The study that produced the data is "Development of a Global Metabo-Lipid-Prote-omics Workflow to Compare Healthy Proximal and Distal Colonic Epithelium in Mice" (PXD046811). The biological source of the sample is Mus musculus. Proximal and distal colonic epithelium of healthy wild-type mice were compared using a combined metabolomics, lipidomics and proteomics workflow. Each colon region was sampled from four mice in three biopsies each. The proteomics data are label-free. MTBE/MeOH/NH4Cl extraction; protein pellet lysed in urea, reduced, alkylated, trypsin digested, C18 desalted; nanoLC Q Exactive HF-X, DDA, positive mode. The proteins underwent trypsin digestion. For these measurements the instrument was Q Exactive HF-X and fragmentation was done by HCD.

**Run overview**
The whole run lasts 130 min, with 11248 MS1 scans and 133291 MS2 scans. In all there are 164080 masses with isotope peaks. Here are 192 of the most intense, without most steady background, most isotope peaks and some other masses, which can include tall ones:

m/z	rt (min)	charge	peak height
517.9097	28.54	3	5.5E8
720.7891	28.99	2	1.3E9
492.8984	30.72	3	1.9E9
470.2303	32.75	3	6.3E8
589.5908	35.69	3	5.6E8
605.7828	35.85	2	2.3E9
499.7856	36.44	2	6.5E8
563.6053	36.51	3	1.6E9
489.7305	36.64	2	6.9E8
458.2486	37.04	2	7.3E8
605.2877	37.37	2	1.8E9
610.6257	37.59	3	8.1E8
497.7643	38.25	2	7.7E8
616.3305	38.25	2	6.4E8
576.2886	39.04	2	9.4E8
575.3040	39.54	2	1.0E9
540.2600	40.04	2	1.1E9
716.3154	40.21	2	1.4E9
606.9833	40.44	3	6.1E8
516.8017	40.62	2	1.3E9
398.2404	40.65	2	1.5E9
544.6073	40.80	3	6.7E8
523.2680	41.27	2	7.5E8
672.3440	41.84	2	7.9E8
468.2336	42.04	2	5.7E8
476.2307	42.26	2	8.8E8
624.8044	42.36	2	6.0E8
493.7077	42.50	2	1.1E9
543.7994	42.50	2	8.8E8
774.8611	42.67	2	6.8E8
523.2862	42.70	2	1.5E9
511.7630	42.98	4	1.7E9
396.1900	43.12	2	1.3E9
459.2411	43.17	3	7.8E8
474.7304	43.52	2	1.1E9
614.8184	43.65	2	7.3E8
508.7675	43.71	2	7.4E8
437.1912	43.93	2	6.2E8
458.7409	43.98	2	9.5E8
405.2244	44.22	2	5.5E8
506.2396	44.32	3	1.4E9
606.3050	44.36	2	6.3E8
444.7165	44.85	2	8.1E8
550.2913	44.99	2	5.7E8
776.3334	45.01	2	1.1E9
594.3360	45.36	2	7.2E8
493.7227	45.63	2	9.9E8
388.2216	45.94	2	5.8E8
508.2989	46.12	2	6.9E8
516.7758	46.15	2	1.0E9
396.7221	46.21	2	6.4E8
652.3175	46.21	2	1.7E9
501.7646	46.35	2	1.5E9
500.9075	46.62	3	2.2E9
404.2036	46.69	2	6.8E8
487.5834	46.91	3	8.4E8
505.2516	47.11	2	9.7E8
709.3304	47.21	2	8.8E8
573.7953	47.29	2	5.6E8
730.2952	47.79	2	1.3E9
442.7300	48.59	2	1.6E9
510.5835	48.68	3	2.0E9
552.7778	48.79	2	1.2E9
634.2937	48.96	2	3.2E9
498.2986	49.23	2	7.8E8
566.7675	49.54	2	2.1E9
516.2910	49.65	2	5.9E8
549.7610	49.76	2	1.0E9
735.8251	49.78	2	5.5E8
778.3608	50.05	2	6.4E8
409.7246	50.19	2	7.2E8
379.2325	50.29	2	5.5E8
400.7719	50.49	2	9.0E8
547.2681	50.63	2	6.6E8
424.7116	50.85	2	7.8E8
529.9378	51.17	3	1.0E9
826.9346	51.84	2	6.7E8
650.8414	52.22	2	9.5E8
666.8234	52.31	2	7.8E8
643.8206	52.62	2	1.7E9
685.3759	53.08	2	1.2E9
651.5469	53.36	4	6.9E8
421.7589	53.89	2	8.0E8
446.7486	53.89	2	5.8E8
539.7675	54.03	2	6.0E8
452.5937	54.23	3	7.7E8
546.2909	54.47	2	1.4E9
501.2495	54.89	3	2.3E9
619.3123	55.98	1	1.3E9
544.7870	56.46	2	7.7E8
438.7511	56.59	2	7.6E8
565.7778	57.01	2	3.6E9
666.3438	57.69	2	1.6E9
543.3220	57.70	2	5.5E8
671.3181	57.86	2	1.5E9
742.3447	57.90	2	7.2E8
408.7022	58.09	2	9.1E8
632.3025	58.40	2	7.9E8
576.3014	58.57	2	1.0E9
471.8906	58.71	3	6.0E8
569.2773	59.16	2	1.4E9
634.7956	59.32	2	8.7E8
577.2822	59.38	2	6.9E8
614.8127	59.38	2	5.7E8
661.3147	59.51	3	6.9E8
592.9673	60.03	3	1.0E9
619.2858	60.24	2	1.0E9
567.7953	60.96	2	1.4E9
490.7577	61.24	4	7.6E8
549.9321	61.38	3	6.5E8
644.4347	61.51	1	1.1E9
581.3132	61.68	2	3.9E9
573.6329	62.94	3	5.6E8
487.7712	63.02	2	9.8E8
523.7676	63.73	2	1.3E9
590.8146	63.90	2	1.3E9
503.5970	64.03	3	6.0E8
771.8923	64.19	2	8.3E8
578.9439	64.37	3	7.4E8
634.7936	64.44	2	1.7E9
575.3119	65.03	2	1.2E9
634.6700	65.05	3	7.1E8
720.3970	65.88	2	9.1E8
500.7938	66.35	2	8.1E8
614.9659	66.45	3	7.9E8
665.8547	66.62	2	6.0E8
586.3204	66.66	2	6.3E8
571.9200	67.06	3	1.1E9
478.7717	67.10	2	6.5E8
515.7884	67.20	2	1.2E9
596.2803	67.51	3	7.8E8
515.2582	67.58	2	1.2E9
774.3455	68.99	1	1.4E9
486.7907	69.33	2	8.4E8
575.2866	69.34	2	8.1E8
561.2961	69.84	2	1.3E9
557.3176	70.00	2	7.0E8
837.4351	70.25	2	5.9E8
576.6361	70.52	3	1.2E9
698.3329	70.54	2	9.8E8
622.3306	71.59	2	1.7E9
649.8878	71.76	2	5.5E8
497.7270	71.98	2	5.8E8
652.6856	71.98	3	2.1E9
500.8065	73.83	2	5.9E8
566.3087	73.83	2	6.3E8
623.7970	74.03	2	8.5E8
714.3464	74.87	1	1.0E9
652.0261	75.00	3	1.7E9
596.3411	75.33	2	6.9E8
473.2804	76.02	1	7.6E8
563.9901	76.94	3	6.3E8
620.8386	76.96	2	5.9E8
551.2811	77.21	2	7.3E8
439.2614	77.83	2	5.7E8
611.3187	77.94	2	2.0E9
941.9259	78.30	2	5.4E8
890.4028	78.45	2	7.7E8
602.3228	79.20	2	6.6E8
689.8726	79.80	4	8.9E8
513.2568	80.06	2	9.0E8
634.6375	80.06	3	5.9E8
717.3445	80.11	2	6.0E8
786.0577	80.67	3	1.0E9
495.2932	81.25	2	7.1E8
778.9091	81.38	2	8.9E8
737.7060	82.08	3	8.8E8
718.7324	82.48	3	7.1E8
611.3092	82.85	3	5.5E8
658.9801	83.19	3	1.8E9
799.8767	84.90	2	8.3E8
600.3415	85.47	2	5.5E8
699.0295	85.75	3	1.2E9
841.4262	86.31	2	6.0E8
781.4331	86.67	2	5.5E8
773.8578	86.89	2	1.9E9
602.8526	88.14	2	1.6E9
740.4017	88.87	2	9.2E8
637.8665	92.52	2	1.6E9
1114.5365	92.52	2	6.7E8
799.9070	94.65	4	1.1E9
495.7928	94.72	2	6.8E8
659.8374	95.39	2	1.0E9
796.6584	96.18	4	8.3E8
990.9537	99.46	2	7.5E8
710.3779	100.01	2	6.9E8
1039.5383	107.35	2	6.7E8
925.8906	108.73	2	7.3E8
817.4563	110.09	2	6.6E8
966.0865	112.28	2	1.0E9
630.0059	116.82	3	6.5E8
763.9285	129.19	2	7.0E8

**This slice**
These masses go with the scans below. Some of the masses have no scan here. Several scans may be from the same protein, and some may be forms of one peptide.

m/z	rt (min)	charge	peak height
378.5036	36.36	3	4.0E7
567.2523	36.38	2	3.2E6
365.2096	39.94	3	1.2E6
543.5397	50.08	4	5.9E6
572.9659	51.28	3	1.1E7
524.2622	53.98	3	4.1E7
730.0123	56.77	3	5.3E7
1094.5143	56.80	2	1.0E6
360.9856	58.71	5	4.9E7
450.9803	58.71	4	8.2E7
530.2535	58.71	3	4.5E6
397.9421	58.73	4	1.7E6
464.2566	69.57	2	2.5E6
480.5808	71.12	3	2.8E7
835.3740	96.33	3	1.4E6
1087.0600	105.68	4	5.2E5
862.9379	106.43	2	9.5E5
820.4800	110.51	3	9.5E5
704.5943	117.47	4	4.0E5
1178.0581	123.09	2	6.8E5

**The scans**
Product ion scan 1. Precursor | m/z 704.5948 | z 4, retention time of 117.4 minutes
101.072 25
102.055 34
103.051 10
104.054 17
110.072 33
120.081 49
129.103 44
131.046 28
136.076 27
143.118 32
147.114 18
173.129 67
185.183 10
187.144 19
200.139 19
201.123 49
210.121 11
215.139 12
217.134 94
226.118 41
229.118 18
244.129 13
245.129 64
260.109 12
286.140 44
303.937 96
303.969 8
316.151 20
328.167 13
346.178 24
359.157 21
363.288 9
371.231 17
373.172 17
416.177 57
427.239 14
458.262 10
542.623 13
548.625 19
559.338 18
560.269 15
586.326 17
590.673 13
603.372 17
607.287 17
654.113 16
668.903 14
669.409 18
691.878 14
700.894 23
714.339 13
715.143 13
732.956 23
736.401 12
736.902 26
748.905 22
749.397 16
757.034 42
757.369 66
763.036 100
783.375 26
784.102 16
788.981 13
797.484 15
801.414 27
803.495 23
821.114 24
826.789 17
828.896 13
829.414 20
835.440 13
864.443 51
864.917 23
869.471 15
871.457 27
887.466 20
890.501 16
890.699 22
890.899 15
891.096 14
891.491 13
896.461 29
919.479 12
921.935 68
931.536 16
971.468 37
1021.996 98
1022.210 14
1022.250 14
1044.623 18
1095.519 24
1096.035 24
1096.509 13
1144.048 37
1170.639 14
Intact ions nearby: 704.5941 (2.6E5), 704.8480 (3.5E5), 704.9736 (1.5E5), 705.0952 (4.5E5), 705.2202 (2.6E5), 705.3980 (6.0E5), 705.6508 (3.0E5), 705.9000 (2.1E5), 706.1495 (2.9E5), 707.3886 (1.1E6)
Explained peaks: 147.114 (y1), 559.338 (y4), 607.287 (y9^2), 828.896 (y13^2), 921.935 (y15^2), 971.468 (y16^2), 1021.996 (y17^2), 1095.519 (y18^2), 1144.048 (y19^2), 763.036 (y19^3), 131.046 (b1), 244.129 (b2), 359.157 (b3), 416.177 (b4), 129.103 (y1-H2O), 226.118 (b2-H2O), 103.051 (a1), 286.140 (int LDG), 316.151 (int TVD), 328.167 (int PFT-H2O), 346.178 (int PFT), 560.269 (int PFTVD), 102.055 (immonium E), 110.072 (immonium H), 120.081 (immonium F)
Plausible peptides:
1. (+43.01)-SLDGIPFTVDAC(+57.02)GLIHC(+57.02)IEDFHKK - probable
Source protein: Lipoma-preferred partner homolog (Lpp, Q8BFW7)

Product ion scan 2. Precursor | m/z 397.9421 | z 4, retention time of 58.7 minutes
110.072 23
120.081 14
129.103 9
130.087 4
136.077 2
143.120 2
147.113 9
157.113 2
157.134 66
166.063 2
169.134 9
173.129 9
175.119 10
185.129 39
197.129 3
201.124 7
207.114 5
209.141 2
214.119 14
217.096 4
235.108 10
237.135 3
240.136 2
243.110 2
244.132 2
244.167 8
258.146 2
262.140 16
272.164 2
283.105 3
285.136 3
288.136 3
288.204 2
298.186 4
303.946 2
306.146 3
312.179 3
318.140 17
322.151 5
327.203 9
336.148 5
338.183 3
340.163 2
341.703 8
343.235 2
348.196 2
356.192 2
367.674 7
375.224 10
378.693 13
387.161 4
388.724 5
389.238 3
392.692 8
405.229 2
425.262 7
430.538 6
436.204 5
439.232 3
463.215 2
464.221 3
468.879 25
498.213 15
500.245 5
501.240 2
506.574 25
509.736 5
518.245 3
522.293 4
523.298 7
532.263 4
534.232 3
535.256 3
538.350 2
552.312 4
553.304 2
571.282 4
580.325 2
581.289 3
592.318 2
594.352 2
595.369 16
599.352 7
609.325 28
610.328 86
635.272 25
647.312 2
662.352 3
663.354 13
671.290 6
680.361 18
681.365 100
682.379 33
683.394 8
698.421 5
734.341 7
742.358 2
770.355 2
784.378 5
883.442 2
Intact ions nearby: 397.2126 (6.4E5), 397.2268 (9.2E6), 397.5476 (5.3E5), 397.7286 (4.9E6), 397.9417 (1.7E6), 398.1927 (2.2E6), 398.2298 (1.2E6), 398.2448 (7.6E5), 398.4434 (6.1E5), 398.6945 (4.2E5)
Explained peaks: 175.119 (y1), 338.183 (y2), 498.213 (y3), 635.272 (y4), 318.140 (y4^2), 734.341 (y5), 367.674 (y5^2), 436.204 (y6^2), 509.736 (y7^2), 340.163 (y7^3), 430.538 (y9^3), 468.879 (y10^3), 506.574 (y11^3), 185.129 (b2), 571.282 (b5), 439.232 (b4-NH3), 157.134 (a2), 272.164 (a3), 387.161 (int DRD), 500.245 (int LDRD), 534.232 (int DRDF), 110.072 (immonium H), 120.081 (immonium F), 136.077 (immonium Y)
Plausible peptides:
1. ALDRDFHVHC(+57.02)YR - confident
Source protein: Lipoma-preferred partner homolog (Lpp, Q8BFW7)

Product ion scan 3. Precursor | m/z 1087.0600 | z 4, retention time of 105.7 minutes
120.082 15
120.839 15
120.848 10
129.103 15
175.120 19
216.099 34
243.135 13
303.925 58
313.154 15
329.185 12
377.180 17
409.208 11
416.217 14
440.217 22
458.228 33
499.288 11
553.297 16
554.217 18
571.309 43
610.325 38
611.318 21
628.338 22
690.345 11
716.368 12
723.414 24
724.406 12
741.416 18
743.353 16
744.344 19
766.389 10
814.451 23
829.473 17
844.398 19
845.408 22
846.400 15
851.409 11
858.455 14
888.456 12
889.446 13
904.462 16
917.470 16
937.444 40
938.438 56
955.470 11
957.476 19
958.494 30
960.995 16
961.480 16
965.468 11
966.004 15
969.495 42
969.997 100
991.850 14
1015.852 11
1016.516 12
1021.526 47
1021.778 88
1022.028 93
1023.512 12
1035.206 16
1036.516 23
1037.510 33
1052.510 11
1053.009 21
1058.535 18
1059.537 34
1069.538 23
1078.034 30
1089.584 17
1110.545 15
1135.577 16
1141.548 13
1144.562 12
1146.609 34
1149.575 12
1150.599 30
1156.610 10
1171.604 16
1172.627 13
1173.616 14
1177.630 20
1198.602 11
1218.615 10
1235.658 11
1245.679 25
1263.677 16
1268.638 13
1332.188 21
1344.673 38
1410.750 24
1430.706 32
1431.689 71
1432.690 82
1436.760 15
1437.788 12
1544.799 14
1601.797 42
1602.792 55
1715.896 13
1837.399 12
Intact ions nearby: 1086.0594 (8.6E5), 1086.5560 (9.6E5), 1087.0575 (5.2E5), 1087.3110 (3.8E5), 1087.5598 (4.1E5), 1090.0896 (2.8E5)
Explained peaks: -
Plausible peptides: no peptide assigned

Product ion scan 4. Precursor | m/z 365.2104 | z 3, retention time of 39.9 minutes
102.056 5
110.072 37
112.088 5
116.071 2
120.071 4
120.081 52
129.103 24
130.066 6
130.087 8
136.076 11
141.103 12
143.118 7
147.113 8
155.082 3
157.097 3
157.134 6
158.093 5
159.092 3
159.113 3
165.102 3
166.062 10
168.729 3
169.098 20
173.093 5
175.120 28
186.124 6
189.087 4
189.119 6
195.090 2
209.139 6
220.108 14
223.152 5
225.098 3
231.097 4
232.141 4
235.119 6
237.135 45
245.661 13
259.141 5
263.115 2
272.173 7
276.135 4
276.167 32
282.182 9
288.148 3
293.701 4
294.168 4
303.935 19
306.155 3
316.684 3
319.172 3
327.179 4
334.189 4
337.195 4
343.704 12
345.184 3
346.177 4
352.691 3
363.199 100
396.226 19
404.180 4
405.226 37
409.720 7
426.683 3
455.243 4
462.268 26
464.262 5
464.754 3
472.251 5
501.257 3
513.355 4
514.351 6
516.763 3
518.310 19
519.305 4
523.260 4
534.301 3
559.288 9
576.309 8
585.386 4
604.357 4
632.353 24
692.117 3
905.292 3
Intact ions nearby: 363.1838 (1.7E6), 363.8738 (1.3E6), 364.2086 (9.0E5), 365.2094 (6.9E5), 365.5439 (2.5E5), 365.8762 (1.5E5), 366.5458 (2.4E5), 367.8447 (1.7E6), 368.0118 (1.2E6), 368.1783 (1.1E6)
Explained peaks: 175.120 (y1), 276.167 (y2), 363.199 (y3), 462.268 (y4), 576.309 (y5), 237.135 (b2), 334.189 (b3), 405.226 (b4), 518.310 (b5), 632.353 (b6), 158.093 (y1-NH3), 259.141 (y2-NH3), 346.177 (y3-NH3), 559.288 (y5-NH3), 209.139 (a2), 604.357 (a6), 141.103 (int PA-CO), 169.098 (int PA), 189.087 (int ST), 235.119 (int HP), 282.182 (int PAL), 306.155 (int HPA), 396.226 (int PALN), 110.072 (immonium H), 112.088 (immonium R-NH3)
Plausible peptides:
1. VHPALNVSTR - confident
Source protein: Geranylgeranyl transferase type-1 subunit beta (Pggt1b, Q8BUY9)

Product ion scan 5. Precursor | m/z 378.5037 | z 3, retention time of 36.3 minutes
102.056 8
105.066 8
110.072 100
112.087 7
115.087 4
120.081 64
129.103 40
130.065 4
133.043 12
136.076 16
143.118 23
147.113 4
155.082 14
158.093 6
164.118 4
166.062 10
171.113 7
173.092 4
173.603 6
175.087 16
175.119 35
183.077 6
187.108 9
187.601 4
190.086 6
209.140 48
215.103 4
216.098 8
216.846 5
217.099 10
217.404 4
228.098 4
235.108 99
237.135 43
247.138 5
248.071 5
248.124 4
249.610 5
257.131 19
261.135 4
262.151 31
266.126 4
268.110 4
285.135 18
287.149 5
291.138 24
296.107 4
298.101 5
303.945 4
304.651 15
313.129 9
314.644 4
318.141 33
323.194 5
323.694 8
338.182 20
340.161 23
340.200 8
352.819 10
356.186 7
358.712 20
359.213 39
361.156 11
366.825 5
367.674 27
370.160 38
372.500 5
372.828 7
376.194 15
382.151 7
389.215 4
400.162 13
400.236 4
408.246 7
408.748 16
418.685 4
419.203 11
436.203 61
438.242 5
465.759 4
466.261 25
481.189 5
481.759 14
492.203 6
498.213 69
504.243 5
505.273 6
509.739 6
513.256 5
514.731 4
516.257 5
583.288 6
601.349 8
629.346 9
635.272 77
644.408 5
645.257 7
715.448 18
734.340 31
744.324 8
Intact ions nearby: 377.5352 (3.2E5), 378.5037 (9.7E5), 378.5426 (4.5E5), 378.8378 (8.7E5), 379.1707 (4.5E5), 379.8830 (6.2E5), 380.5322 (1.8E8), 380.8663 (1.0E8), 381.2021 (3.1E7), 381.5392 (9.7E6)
Against scan 2, this peptide measures about 455.25 Da lighter. The peaks in common include scan 2's y3, y4, y4^2, y5, y5^2, y6^2, y7^2 and y7^3.
Explained peaks: 175.119 (y1), 338.182 (y2), 498.213 (y3), 249.610 (y3^2), 635.272 (y4), 318.141 (y4^2), 734.340 (y5), 367.674 (y5^2), 436.203 (y6^2), 291.138 (y6^3), 509.739 (y7^2), 340.161 (y7^3), 400.162 (b3), 158.093 (y1-NH3), 481.189 (y3-NH3), 382.151 (b3-H2O), 235.108 (a2), 372.500 (precursor-H2O^3), 372.828 (precursor-NH3^3), 209.140 (int HV-CO), 237.135 (int HV), 285.135 (int FH), 110.072 (immonium H), 112.087 (immonium R-NH3), 120.081 (immonium F), 133.043 (immonium C(cam)), 136.076 (immonium Y)
Plausible peptides:
1. DFHVHC(+57.02)YR - confident
Source protein: Lipoma-preferred partner homolog (Lpp, Q8BFW7)

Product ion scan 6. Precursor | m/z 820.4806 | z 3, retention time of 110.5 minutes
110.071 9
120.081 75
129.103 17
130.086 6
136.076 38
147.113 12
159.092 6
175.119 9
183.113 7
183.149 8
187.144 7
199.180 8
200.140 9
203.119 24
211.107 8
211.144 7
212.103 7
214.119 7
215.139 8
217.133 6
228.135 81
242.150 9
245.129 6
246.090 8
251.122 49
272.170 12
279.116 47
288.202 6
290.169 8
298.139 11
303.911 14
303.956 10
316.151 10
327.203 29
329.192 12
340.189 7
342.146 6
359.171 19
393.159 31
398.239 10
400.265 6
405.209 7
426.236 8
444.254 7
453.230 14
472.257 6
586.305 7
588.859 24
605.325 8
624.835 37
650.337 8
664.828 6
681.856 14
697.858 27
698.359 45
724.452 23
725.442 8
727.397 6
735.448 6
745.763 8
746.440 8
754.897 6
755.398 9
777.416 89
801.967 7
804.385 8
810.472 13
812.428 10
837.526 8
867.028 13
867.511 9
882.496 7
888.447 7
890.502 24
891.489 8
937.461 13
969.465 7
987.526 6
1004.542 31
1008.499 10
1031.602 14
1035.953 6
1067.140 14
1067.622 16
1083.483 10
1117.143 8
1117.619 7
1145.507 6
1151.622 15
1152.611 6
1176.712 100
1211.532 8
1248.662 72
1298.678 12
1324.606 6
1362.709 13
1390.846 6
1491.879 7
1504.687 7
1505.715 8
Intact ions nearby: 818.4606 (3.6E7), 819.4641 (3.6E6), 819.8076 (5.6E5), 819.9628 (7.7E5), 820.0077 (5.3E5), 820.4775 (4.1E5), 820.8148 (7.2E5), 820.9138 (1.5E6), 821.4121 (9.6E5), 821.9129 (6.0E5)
Explained peaks: 175.119 (y1), 272.170 (y2), 400.265 (y3), 724.452 (y6), 837.526 (y7), 1176.712 (y10), 588.859 (y10^2), 1390.846 (y12), 1491.879 (y13), 746.440 (y13^2), 810.472 (y14^2), 867.028 (y15^2), 1031.602 (y18^2), 228.135 (b2), 327.203 (b3), 398.239 (b4), 727.397 (b7), 801.967 (y14-NH3^2), 211.107 (b2-NH3), 1152.611 (b11-H2O), 200.140 (a2), 340.189 (int PLE)
Plausible peptides:
1. LNVASELIQTTIPLELPQVKPR - confident
Source protein: Cell death regulator Aven (Aven, Q9D9K3)

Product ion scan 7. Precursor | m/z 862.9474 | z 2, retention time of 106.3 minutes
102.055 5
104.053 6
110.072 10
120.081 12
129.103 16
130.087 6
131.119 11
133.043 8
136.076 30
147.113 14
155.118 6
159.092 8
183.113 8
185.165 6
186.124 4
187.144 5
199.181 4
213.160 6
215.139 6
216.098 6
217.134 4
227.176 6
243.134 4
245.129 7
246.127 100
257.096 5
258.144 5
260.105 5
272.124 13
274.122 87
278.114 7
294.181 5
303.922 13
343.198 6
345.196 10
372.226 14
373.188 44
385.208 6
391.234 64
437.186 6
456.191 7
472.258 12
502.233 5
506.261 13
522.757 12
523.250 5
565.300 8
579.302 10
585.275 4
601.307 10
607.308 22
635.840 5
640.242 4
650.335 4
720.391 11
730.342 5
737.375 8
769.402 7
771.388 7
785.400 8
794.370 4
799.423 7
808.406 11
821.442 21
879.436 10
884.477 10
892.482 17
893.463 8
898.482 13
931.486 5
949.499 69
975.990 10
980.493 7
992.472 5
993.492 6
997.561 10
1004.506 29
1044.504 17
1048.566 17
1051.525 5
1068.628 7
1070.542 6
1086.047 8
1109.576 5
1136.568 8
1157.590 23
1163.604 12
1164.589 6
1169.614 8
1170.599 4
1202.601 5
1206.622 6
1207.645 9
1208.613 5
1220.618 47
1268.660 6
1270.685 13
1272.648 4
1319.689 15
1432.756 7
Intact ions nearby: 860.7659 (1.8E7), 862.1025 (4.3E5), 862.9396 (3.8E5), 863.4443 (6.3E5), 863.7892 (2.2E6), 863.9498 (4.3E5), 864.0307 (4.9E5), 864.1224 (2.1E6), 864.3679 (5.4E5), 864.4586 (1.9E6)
Explained peaks: -
Plausible peptides: unassigned
Part of the spectrum fits: C(+57.02)IVVEEGKEILVGDVGATITDPFK, 3+, precursor 863.79. Ions: 147.113 (y1), 274.122 (b2), 294.181 (y2), 373.188 (b3), 391.234 (y3), 472.258 (b4), 506.261 (y4), 607.308 (y5), 720.391 (y6), 730.342 (b6), 821.442 (y7), 892.482 (y8), 949.499 (y9), 1044.504 (b9), 1048.566 (y10), 1157.590 (b10), 1220.618 (y12), 1319.689 (y13)

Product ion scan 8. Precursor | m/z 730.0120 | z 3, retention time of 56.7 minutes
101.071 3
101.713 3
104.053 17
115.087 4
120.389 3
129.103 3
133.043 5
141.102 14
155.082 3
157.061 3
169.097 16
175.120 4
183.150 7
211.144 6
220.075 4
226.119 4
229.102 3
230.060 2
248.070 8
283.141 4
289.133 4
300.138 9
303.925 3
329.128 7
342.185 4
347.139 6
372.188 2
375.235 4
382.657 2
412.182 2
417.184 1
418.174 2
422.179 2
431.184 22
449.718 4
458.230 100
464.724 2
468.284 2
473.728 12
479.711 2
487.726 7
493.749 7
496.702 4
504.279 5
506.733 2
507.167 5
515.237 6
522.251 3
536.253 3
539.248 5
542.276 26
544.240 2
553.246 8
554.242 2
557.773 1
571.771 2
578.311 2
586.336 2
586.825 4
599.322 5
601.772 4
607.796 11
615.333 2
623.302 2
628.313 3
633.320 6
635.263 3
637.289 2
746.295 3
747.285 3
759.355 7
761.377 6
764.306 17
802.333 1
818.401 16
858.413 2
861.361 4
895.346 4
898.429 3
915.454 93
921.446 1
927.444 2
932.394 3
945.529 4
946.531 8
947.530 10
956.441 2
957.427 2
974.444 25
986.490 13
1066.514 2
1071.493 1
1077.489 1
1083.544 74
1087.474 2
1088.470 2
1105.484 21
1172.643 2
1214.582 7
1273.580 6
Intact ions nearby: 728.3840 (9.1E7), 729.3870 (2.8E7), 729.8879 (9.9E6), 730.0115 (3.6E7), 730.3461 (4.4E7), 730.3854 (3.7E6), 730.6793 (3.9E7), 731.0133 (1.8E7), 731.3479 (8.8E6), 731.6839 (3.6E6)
Explained peaks: 175.120 (y1), 375.235 (y3), 504.279 (y4), 633.320 (y5), 761.377 (y6), 818.401 (y7), 915.454 (y8), 458.230 (y8^2), 986.490 (y9), 493.749 (y9^2), 1083.544 (y10), 542.276 (y10^2), 1214.582 (y11), 607.796 (y11^2), 921.446 (y16^2), 248.070 (b2), 347.139 (b3), 507.167 (b4), 635.263 (b5), 764.306 (b6), 382.657 (b6^2), 861.361 (b7), 431.184 (b7^2), 974.444 (b8), 487.726 (b8^2), 1105.484 (b9), 553.246 (b9^2), 601.772 (b10^2), 1273.580 (b11), 637.289 (b11^2), 372.188 (y6-H2O^2), 898.429 (y8-NH3), 449.718 (y8-NH3^2), 1066.514 (y10-NH3), 230.060 (b2-H2O), 329.128 (b3-H2O), 746.295 (b6-H2O), 747.285 (b6-NH3), 422.179 (b7-H2O^2), 956.441 (b8-H2O), 1087.474 (b9-H2O), 544.240 (b9-H2O^2), 133.043 (a1), 220.075 (a2), 1077.489 (a9), 141.102 (int PA-CO), 155.082 (int PG), 169.097 (int PA), 183.150 (int PI-CO), 211.144 (int PI), 226.119 (int APG), 229.102 (int MP), 283.141 (int PGQ), 289.133 (int C(+57.02)K), 300.138 (int MPA), 342.185 (int PIM), 412.182 (int PGQE), 418.174 (int C(+57.02)KE), 468.284 (int KEPI), 101.071 (immonium Q), 104.053 (immonium M), 1088.470 (b9-H2O+i)
Plausible peptides:
1. C(+57.02)SVC(+57.02)KEPIMPAPGQEETVR - confident
Source protein: Lipoma-preferred partner homolog (Lpp, Q8BFW7)

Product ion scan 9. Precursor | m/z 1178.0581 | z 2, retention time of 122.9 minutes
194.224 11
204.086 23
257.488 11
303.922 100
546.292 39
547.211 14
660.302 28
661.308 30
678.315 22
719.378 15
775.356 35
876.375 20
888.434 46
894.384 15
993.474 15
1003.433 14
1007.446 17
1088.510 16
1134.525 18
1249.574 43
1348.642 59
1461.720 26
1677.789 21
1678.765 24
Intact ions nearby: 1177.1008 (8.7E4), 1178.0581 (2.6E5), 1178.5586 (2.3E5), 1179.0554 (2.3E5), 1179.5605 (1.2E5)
Explained peaks: -
Plausible peptides: no peptide assigned

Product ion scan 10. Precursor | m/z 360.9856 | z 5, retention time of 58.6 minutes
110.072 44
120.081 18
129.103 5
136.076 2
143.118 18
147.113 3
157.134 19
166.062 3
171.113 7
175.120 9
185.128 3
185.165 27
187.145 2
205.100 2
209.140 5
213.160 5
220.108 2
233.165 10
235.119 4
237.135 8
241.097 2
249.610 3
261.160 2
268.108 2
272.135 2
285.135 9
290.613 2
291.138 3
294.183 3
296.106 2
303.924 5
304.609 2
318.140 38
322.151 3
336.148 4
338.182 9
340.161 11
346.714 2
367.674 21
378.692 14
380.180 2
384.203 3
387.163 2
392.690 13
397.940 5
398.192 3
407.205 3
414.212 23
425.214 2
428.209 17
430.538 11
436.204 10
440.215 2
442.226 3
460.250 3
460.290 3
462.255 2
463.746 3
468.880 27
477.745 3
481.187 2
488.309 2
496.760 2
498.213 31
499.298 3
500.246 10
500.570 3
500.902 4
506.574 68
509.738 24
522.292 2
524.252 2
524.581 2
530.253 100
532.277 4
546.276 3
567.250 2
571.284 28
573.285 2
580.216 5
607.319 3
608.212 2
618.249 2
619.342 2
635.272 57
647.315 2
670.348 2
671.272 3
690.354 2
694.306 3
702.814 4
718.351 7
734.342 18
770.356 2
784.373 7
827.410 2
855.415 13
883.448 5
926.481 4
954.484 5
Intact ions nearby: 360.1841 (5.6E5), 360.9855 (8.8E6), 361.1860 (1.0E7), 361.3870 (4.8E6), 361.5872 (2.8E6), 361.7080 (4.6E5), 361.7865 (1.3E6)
Compared with scan 2, this peptide measures about 212.15 Da heavier. The two peak together, so the shorter may have broken off the longer in the ion source. Recurring here: scan 2's y5, y5^2, y6^2, y7^2, y7^3, y9^3, y10^3 and y11^3.
Explained peaks: 175.120 (y1), 338.182 (y2), 498.213 (y3), 249.610 (y3^2), 635.272 (y4), 318.140 (y4^2), 734.342 (y5), 367.674 (y5^2), 436.204 (y6^2), 291.138 (y6^3), 509.738 (y7^2), 340.161 (y7^3), 567.250 (y8^2), 430.538 (y9^3), 702.814 (y10^2), 468.880 (y10^3), 506.574 (y11^3), 530.253 (y12^3), 213.160 (b2), 481.187 (y3-NH3), 241.097 (y3-NH3^2), 618.249 (y4-NH3), 694.306 (y10-NH3^2), 185.165 (a2), 143.118 (int VA-CO), 157.134 (int AL-CO), 171.113 (int VA), 185.128 (int AL), 209.140 (int HV-CO), 237.135 (int HV), 272.135 (int DR), 285.135 (int FH), 384.203 (int FHV), 387.163 (int DRD), 500.246 (int LDRD), 110.072 (immonium H), 120.081 (immonium F), 136.076 (immonium Y)
Plausible peptides:
1. IVALDRDFHVHC(+57.02)YR - confident
Source protein: Lipoma-preferred partner homolog (Lpp, Q8BFW7)

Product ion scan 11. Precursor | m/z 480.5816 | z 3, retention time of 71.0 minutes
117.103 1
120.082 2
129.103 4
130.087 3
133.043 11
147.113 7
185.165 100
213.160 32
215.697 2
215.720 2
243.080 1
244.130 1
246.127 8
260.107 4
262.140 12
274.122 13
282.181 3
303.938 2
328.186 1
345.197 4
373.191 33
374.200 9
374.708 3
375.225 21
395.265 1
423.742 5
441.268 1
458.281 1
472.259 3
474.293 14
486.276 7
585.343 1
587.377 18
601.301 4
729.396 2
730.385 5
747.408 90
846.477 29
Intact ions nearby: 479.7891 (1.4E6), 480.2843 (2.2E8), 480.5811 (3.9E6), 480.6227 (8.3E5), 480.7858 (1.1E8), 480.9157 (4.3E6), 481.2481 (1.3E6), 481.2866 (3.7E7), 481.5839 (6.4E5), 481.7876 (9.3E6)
Explained peaks: -
Plausible peptides: none found
Part of the spectrum fits: IVC(+57.02)LVLDK, 2+, precursor 480.28. Ions: 147.113 (y1), 213.160 (b2), 262.140 (y2), 373.191 (b3), 375.225 (y3), 474.293 (y4), 486.276 (b4), 585.343 (b5), 587.377 (y5), 747.408 (y6), 846.477 (y7)

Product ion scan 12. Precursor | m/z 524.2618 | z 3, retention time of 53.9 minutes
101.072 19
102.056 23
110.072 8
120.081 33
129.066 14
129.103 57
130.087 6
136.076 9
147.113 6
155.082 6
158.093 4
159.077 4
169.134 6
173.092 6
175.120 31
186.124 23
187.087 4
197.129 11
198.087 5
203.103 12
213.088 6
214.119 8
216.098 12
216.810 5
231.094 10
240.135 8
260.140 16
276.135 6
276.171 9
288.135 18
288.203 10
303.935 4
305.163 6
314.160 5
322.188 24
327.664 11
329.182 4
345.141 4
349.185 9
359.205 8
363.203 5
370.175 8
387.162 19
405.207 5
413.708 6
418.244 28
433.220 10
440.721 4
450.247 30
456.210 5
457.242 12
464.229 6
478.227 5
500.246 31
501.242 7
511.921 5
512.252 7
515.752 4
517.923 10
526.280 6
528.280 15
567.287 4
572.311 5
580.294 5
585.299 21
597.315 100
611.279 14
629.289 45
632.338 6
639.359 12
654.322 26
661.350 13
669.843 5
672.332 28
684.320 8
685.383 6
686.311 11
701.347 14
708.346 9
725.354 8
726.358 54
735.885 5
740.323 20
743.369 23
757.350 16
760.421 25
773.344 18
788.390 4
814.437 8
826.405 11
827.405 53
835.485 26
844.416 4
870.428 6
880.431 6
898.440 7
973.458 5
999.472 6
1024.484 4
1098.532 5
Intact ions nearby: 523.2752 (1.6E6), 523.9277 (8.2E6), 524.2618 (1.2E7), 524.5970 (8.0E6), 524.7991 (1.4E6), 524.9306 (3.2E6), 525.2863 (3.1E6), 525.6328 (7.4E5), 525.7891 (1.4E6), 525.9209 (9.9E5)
Explained peaks: 175.120 (y1), 276.171 (y2), 418.244 (y4), 216.098 (b2), 526.280 (b5), 597.315 (b6), 158.093 (y1-NH3), 826.405 (y9-NH3), 413.708 (y9-NH3^2), 669.843 (y14-NH3^2), 726.358 (y15-H2O^2), 198.087 (b2-H2O), 580.294 (b6-NH3), 214.119 (int AAA), 240.135 (int PAA)
Plausible peptides:
1. TNRGPAMPAAADAATR - likely
Source protein: Zinc finger protein 511 (Znf511, Q6P0X2), if the peptide is right

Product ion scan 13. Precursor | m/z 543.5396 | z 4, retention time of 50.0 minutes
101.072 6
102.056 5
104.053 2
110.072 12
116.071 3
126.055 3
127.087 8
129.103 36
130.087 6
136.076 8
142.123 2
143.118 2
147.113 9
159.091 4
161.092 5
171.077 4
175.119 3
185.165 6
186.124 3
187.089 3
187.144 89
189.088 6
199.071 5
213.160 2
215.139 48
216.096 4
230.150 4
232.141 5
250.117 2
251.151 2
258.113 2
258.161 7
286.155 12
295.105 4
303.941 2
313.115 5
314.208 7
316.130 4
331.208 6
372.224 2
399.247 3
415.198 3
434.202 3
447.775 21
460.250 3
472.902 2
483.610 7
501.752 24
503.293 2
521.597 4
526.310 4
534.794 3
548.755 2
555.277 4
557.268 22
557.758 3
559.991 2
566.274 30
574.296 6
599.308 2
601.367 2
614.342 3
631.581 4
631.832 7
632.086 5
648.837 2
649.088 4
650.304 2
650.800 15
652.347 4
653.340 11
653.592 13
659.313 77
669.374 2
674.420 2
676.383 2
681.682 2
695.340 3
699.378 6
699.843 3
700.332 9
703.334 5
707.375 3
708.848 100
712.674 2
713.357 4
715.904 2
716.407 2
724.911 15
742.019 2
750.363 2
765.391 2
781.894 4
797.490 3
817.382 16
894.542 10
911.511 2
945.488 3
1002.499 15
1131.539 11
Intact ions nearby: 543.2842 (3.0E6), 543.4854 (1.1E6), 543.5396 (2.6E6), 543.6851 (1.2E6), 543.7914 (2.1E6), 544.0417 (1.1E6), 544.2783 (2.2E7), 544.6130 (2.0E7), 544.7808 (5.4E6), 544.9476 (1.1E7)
Explained peaks: 147.113 (y1), 372.224 (y4), 601.367 (y6), 797.490 (y8), 399.247 (y8^2), 894.542 (y9), 447.775 (y9^2), 676.383 (y14^2), 724.911 (y15^2), 483.610 (y15^3), 526.310 (y16^3), 559.991 (y17^3), 614.342 (y18^3), 129.103 (y1-H2O), 130.087 (y1-NH3), 186.124 (y2-H2O), 503.293 (y10-H2O^2), 715.904 (y15-H2O^2), 199.071 (b2-H2O), 313.115 (b3-H2O), 1131.539 (b11-NH3), 566.274 (b11-NH3^2), 102.056 (a1), 189.088 (a2), 136.076 (immonium Y), 716.407 (y15-H2O^2+i)
Plausible peptides:
1. ESNYTKPGGTLEPPVKTPAGK - confident
Source protein: Deaminated glutathione amidase (Nit1, Q8VDK1)
Another precursor seems to contribute: TIVWEGKNENEVGR, 3+, precursor 544.28. Ions: 175.119 (y1), 215.139 (b2), 232.141 (y2), 314.208 (b3), 331.208 (y3), 460.250 (y4), 574.296 (y5), 703.334 (y6), 817.382 (y7), 1002.499 (y9)

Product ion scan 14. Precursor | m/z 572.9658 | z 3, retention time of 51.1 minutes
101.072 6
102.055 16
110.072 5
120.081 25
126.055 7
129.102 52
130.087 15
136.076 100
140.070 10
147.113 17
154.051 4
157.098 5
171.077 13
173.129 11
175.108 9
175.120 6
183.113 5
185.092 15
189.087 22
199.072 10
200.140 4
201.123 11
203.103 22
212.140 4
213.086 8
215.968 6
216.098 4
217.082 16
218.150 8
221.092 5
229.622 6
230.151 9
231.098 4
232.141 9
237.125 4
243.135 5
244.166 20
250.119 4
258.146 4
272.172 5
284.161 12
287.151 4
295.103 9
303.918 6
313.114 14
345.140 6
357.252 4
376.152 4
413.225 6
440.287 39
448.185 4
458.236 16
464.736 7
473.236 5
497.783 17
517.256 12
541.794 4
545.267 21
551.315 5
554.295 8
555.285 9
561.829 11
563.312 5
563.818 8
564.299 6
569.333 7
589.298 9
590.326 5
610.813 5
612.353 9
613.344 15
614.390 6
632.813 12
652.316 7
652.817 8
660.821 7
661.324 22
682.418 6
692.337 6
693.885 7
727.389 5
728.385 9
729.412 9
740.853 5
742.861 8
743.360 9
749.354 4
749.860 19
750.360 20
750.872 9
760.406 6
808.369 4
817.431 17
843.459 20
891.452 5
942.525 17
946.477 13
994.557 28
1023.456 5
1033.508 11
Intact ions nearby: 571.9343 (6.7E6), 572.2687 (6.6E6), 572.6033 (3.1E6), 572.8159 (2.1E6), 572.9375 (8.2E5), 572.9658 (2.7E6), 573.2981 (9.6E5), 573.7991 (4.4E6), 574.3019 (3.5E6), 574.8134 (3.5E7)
Relative to scan 13, this peptide measures about 454.25 Da lighter. Shared peaks include scan 13's y1. Shifted by that mass, divided by the ion's charge: that scan's y9 to 440.287 (y4 here), y15^2 to 497.783 (y10^2 here).
Explained peaks: 147.113 (y1), 440.287 (y4), 569.333 (y5), 682.418 (y6), 994.557 (y10), 497.783 (y10^2), 561.829 (y11^2), 612.353 (y12^2), 693.885 (y13^2), 217.082 (b2), 129.102 (y1-H2O), 130.087 (y1-NH3), 551.315 (y5-H2O), 199.072 (b2-H2O), 313.114 (b3-H2O), 102.055 (a1), 189.087 (a2), 216.098 (int GGT), 136.076 (immonium Y)
Plausible peptides:
1. ESNYTKPGGTLEPPVK - confident
Source protein: Deaminated glutathione amidase (Nit1, Q8VDK1)
Another precursor seems to contribute: LSEGFSIHTR, 2+, precursor 573.80. Ions: 175.120 (y1), 201.123 (b2), 413.225 (y3), 613.344 (y5), 760.406 (y6), 817.431 (y7), 946.477 (y8), 1033.508 (y9)

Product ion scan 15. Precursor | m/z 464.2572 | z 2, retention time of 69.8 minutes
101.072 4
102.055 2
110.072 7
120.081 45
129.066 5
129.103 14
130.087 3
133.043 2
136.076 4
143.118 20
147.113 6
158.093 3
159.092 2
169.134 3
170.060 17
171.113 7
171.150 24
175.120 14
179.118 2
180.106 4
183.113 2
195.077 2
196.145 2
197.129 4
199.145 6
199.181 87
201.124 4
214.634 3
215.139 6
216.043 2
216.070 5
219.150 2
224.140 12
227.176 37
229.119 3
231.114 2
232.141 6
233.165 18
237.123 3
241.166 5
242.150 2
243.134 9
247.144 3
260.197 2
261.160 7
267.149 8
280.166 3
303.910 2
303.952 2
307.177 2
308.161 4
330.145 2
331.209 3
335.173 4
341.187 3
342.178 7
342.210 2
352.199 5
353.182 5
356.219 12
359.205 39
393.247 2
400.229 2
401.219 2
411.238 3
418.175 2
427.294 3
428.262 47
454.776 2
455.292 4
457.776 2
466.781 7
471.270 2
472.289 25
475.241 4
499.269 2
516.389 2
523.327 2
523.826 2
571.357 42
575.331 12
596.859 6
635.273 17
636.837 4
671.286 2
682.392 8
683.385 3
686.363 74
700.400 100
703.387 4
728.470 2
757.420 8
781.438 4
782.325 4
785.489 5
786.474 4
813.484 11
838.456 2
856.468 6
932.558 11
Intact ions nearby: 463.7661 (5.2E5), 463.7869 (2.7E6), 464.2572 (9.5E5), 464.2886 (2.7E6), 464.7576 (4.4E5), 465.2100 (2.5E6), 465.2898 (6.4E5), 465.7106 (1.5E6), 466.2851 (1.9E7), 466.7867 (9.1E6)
Explained peaks: -
Plausible peptides: unidentified
Part of the spectrum fits: LLEVIPSR, 2+, precursor 463.79. Ions: 175.120 (y1), 227.176 (b2), 356.219 (b3), 359.205 (y3), 472.289 (y4), 571.357 (y5), 700.400 (y6), 813.484 (y7)

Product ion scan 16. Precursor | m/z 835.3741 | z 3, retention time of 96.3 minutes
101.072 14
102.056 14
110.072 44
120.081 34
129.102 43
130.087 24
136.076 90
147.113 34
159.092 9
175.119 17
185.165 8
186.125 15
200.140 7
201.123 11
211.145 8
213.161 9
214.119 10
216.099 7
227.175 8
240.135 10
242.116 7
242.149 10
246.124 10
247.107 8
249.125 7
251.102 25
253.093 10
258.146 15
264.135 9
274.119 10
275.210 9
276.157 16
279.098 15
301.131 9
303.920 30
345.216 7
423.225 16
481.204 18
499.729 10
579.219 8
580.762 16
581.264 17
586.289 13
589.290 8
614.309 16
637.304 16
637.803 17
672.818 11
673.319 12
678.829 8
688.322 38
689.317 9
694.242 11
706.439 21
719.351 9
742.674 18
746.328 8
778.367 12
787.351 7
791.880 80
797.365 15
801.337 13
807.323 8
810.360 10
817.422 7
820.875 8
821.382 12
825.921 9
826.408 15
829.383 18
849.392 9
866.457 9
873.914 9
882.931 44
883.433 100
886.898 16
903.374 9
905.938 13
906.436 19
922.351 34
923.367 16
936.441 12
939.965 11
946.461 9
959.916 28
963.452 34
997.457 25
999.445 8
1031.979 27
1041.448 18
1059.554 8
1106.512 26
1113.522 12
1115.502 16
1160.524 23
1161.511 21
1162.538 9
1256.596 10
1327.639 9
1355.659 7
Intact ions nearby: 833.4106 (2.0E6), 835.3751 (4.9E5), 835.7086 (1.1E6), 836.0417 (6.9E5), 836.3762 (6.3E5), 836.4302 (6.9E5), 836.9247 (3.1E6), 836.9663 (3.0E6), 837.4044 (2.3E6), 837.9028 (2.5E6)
Explained peaks: 147.113 (y1), 276.157 (y2), 423.225 (y3), 586.289 (y4), 614.309 (y9^2), 678.829 (y10^2), 791.880 (y12^2), 849.392 (y13^2), 905.938 (y14^2), 963.452 (y15^2), 1031.979 (y16^2), 688.322 (y16^3), 1113.522 (y17^2), 742.674 (y17^3), 279.098 (b2), 579.219 (b4), 694.242 (b5), 807.323 (b6), 922.351 (b7), 903.374 (b14^2), 959.916 (b15^2), 1041.448 (b16^2), 129.102 (y1-H2O), 130.087 (y1-NH3), 258.146 (y2-H2O), 801.337 (b13-H2O^2), 251.102 (a2), 829.383 (precursor-H2O^3), 481.204 (int HDLD), 102.056 (immonium E), 110.072 (immonium H), 120.081 (immonium F), 136.076 (immonium Y), 159.092 (immonium W), 906.436 (y14^2+i)
Plausible peptides:
1. DYYHDLDPEEARDWLYFEK - confident
Source protein: Heat shock 70 kDa protein 12B (Hspa12b, Q9CZJ2)

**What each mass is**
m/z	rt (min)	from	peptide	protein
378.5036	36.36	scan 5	DFHVHC(+57.02)YR	Lpp
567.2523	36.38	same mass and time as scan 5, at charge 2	DFHVHC(+57.02)YR	Lpp
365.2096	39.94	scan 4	VHPALNVSTR	Pggt1b
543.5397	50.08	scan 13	ESNYTKPGGTLEPPVKTPAGK	Nit1
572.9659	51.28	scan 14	ESNYTKPGGTLEPPVK	Nit1
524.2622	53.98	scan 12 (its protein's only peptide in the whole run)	TNRGPAMPAAADAATR (uncertain)	Znf511, if the peptide is right (rests on one peptide)
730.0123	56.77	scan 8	C(+57.02)SVC(+57.02)KEPIMPAPGQEETVR	Lpp
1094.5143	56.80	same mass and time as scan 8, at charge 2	C(+57.02)SVC(+57.02)KEPIMPAPGQEETVR	Lpp
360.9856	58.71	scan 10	IVALDRDFHVHC(+57.02)YR	Lpp
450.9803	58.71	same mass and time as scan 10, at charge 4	IVALDRDFHVHC(+57.02)YR	Lpp
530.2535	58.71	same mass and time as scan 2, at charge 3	ALDRDFHVHC(+57.02)YR	Lpp
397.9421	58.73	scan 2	ALDRDFHVHC(+57.02)YR	Lpp
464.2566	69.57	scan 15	unknown	-
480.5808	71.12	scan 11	unknown	-
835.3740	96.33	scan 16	DYYHDLDPEEARDWLYFEK	Hspa12b
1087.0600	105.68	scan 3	unknown	-
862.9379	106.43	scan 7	unknown	-
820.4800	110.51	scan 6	LNVASELIQTTIPLELPQVKPR	Aven
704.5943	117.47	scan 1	(+43.01)-SLDGIPFTVDAC(+57.02)GLIHC(+57.02)IEDFHKK	Lpp
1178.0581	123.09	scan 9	unknown	-

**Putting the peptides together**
- Scans 1, 2, 5, 8 and 10: 5 peptides of Lipoma-preferred partner homolog (Lpp, Q8BFW7). These scans cover residues 509-532 and 537-569 of its 613 residues.
- Scans 13 and 14: 2 peptides of Deaminated glutathione amidase (Nit1, Q8VDK1). These scans cover residues 173-193 of its 323 residues.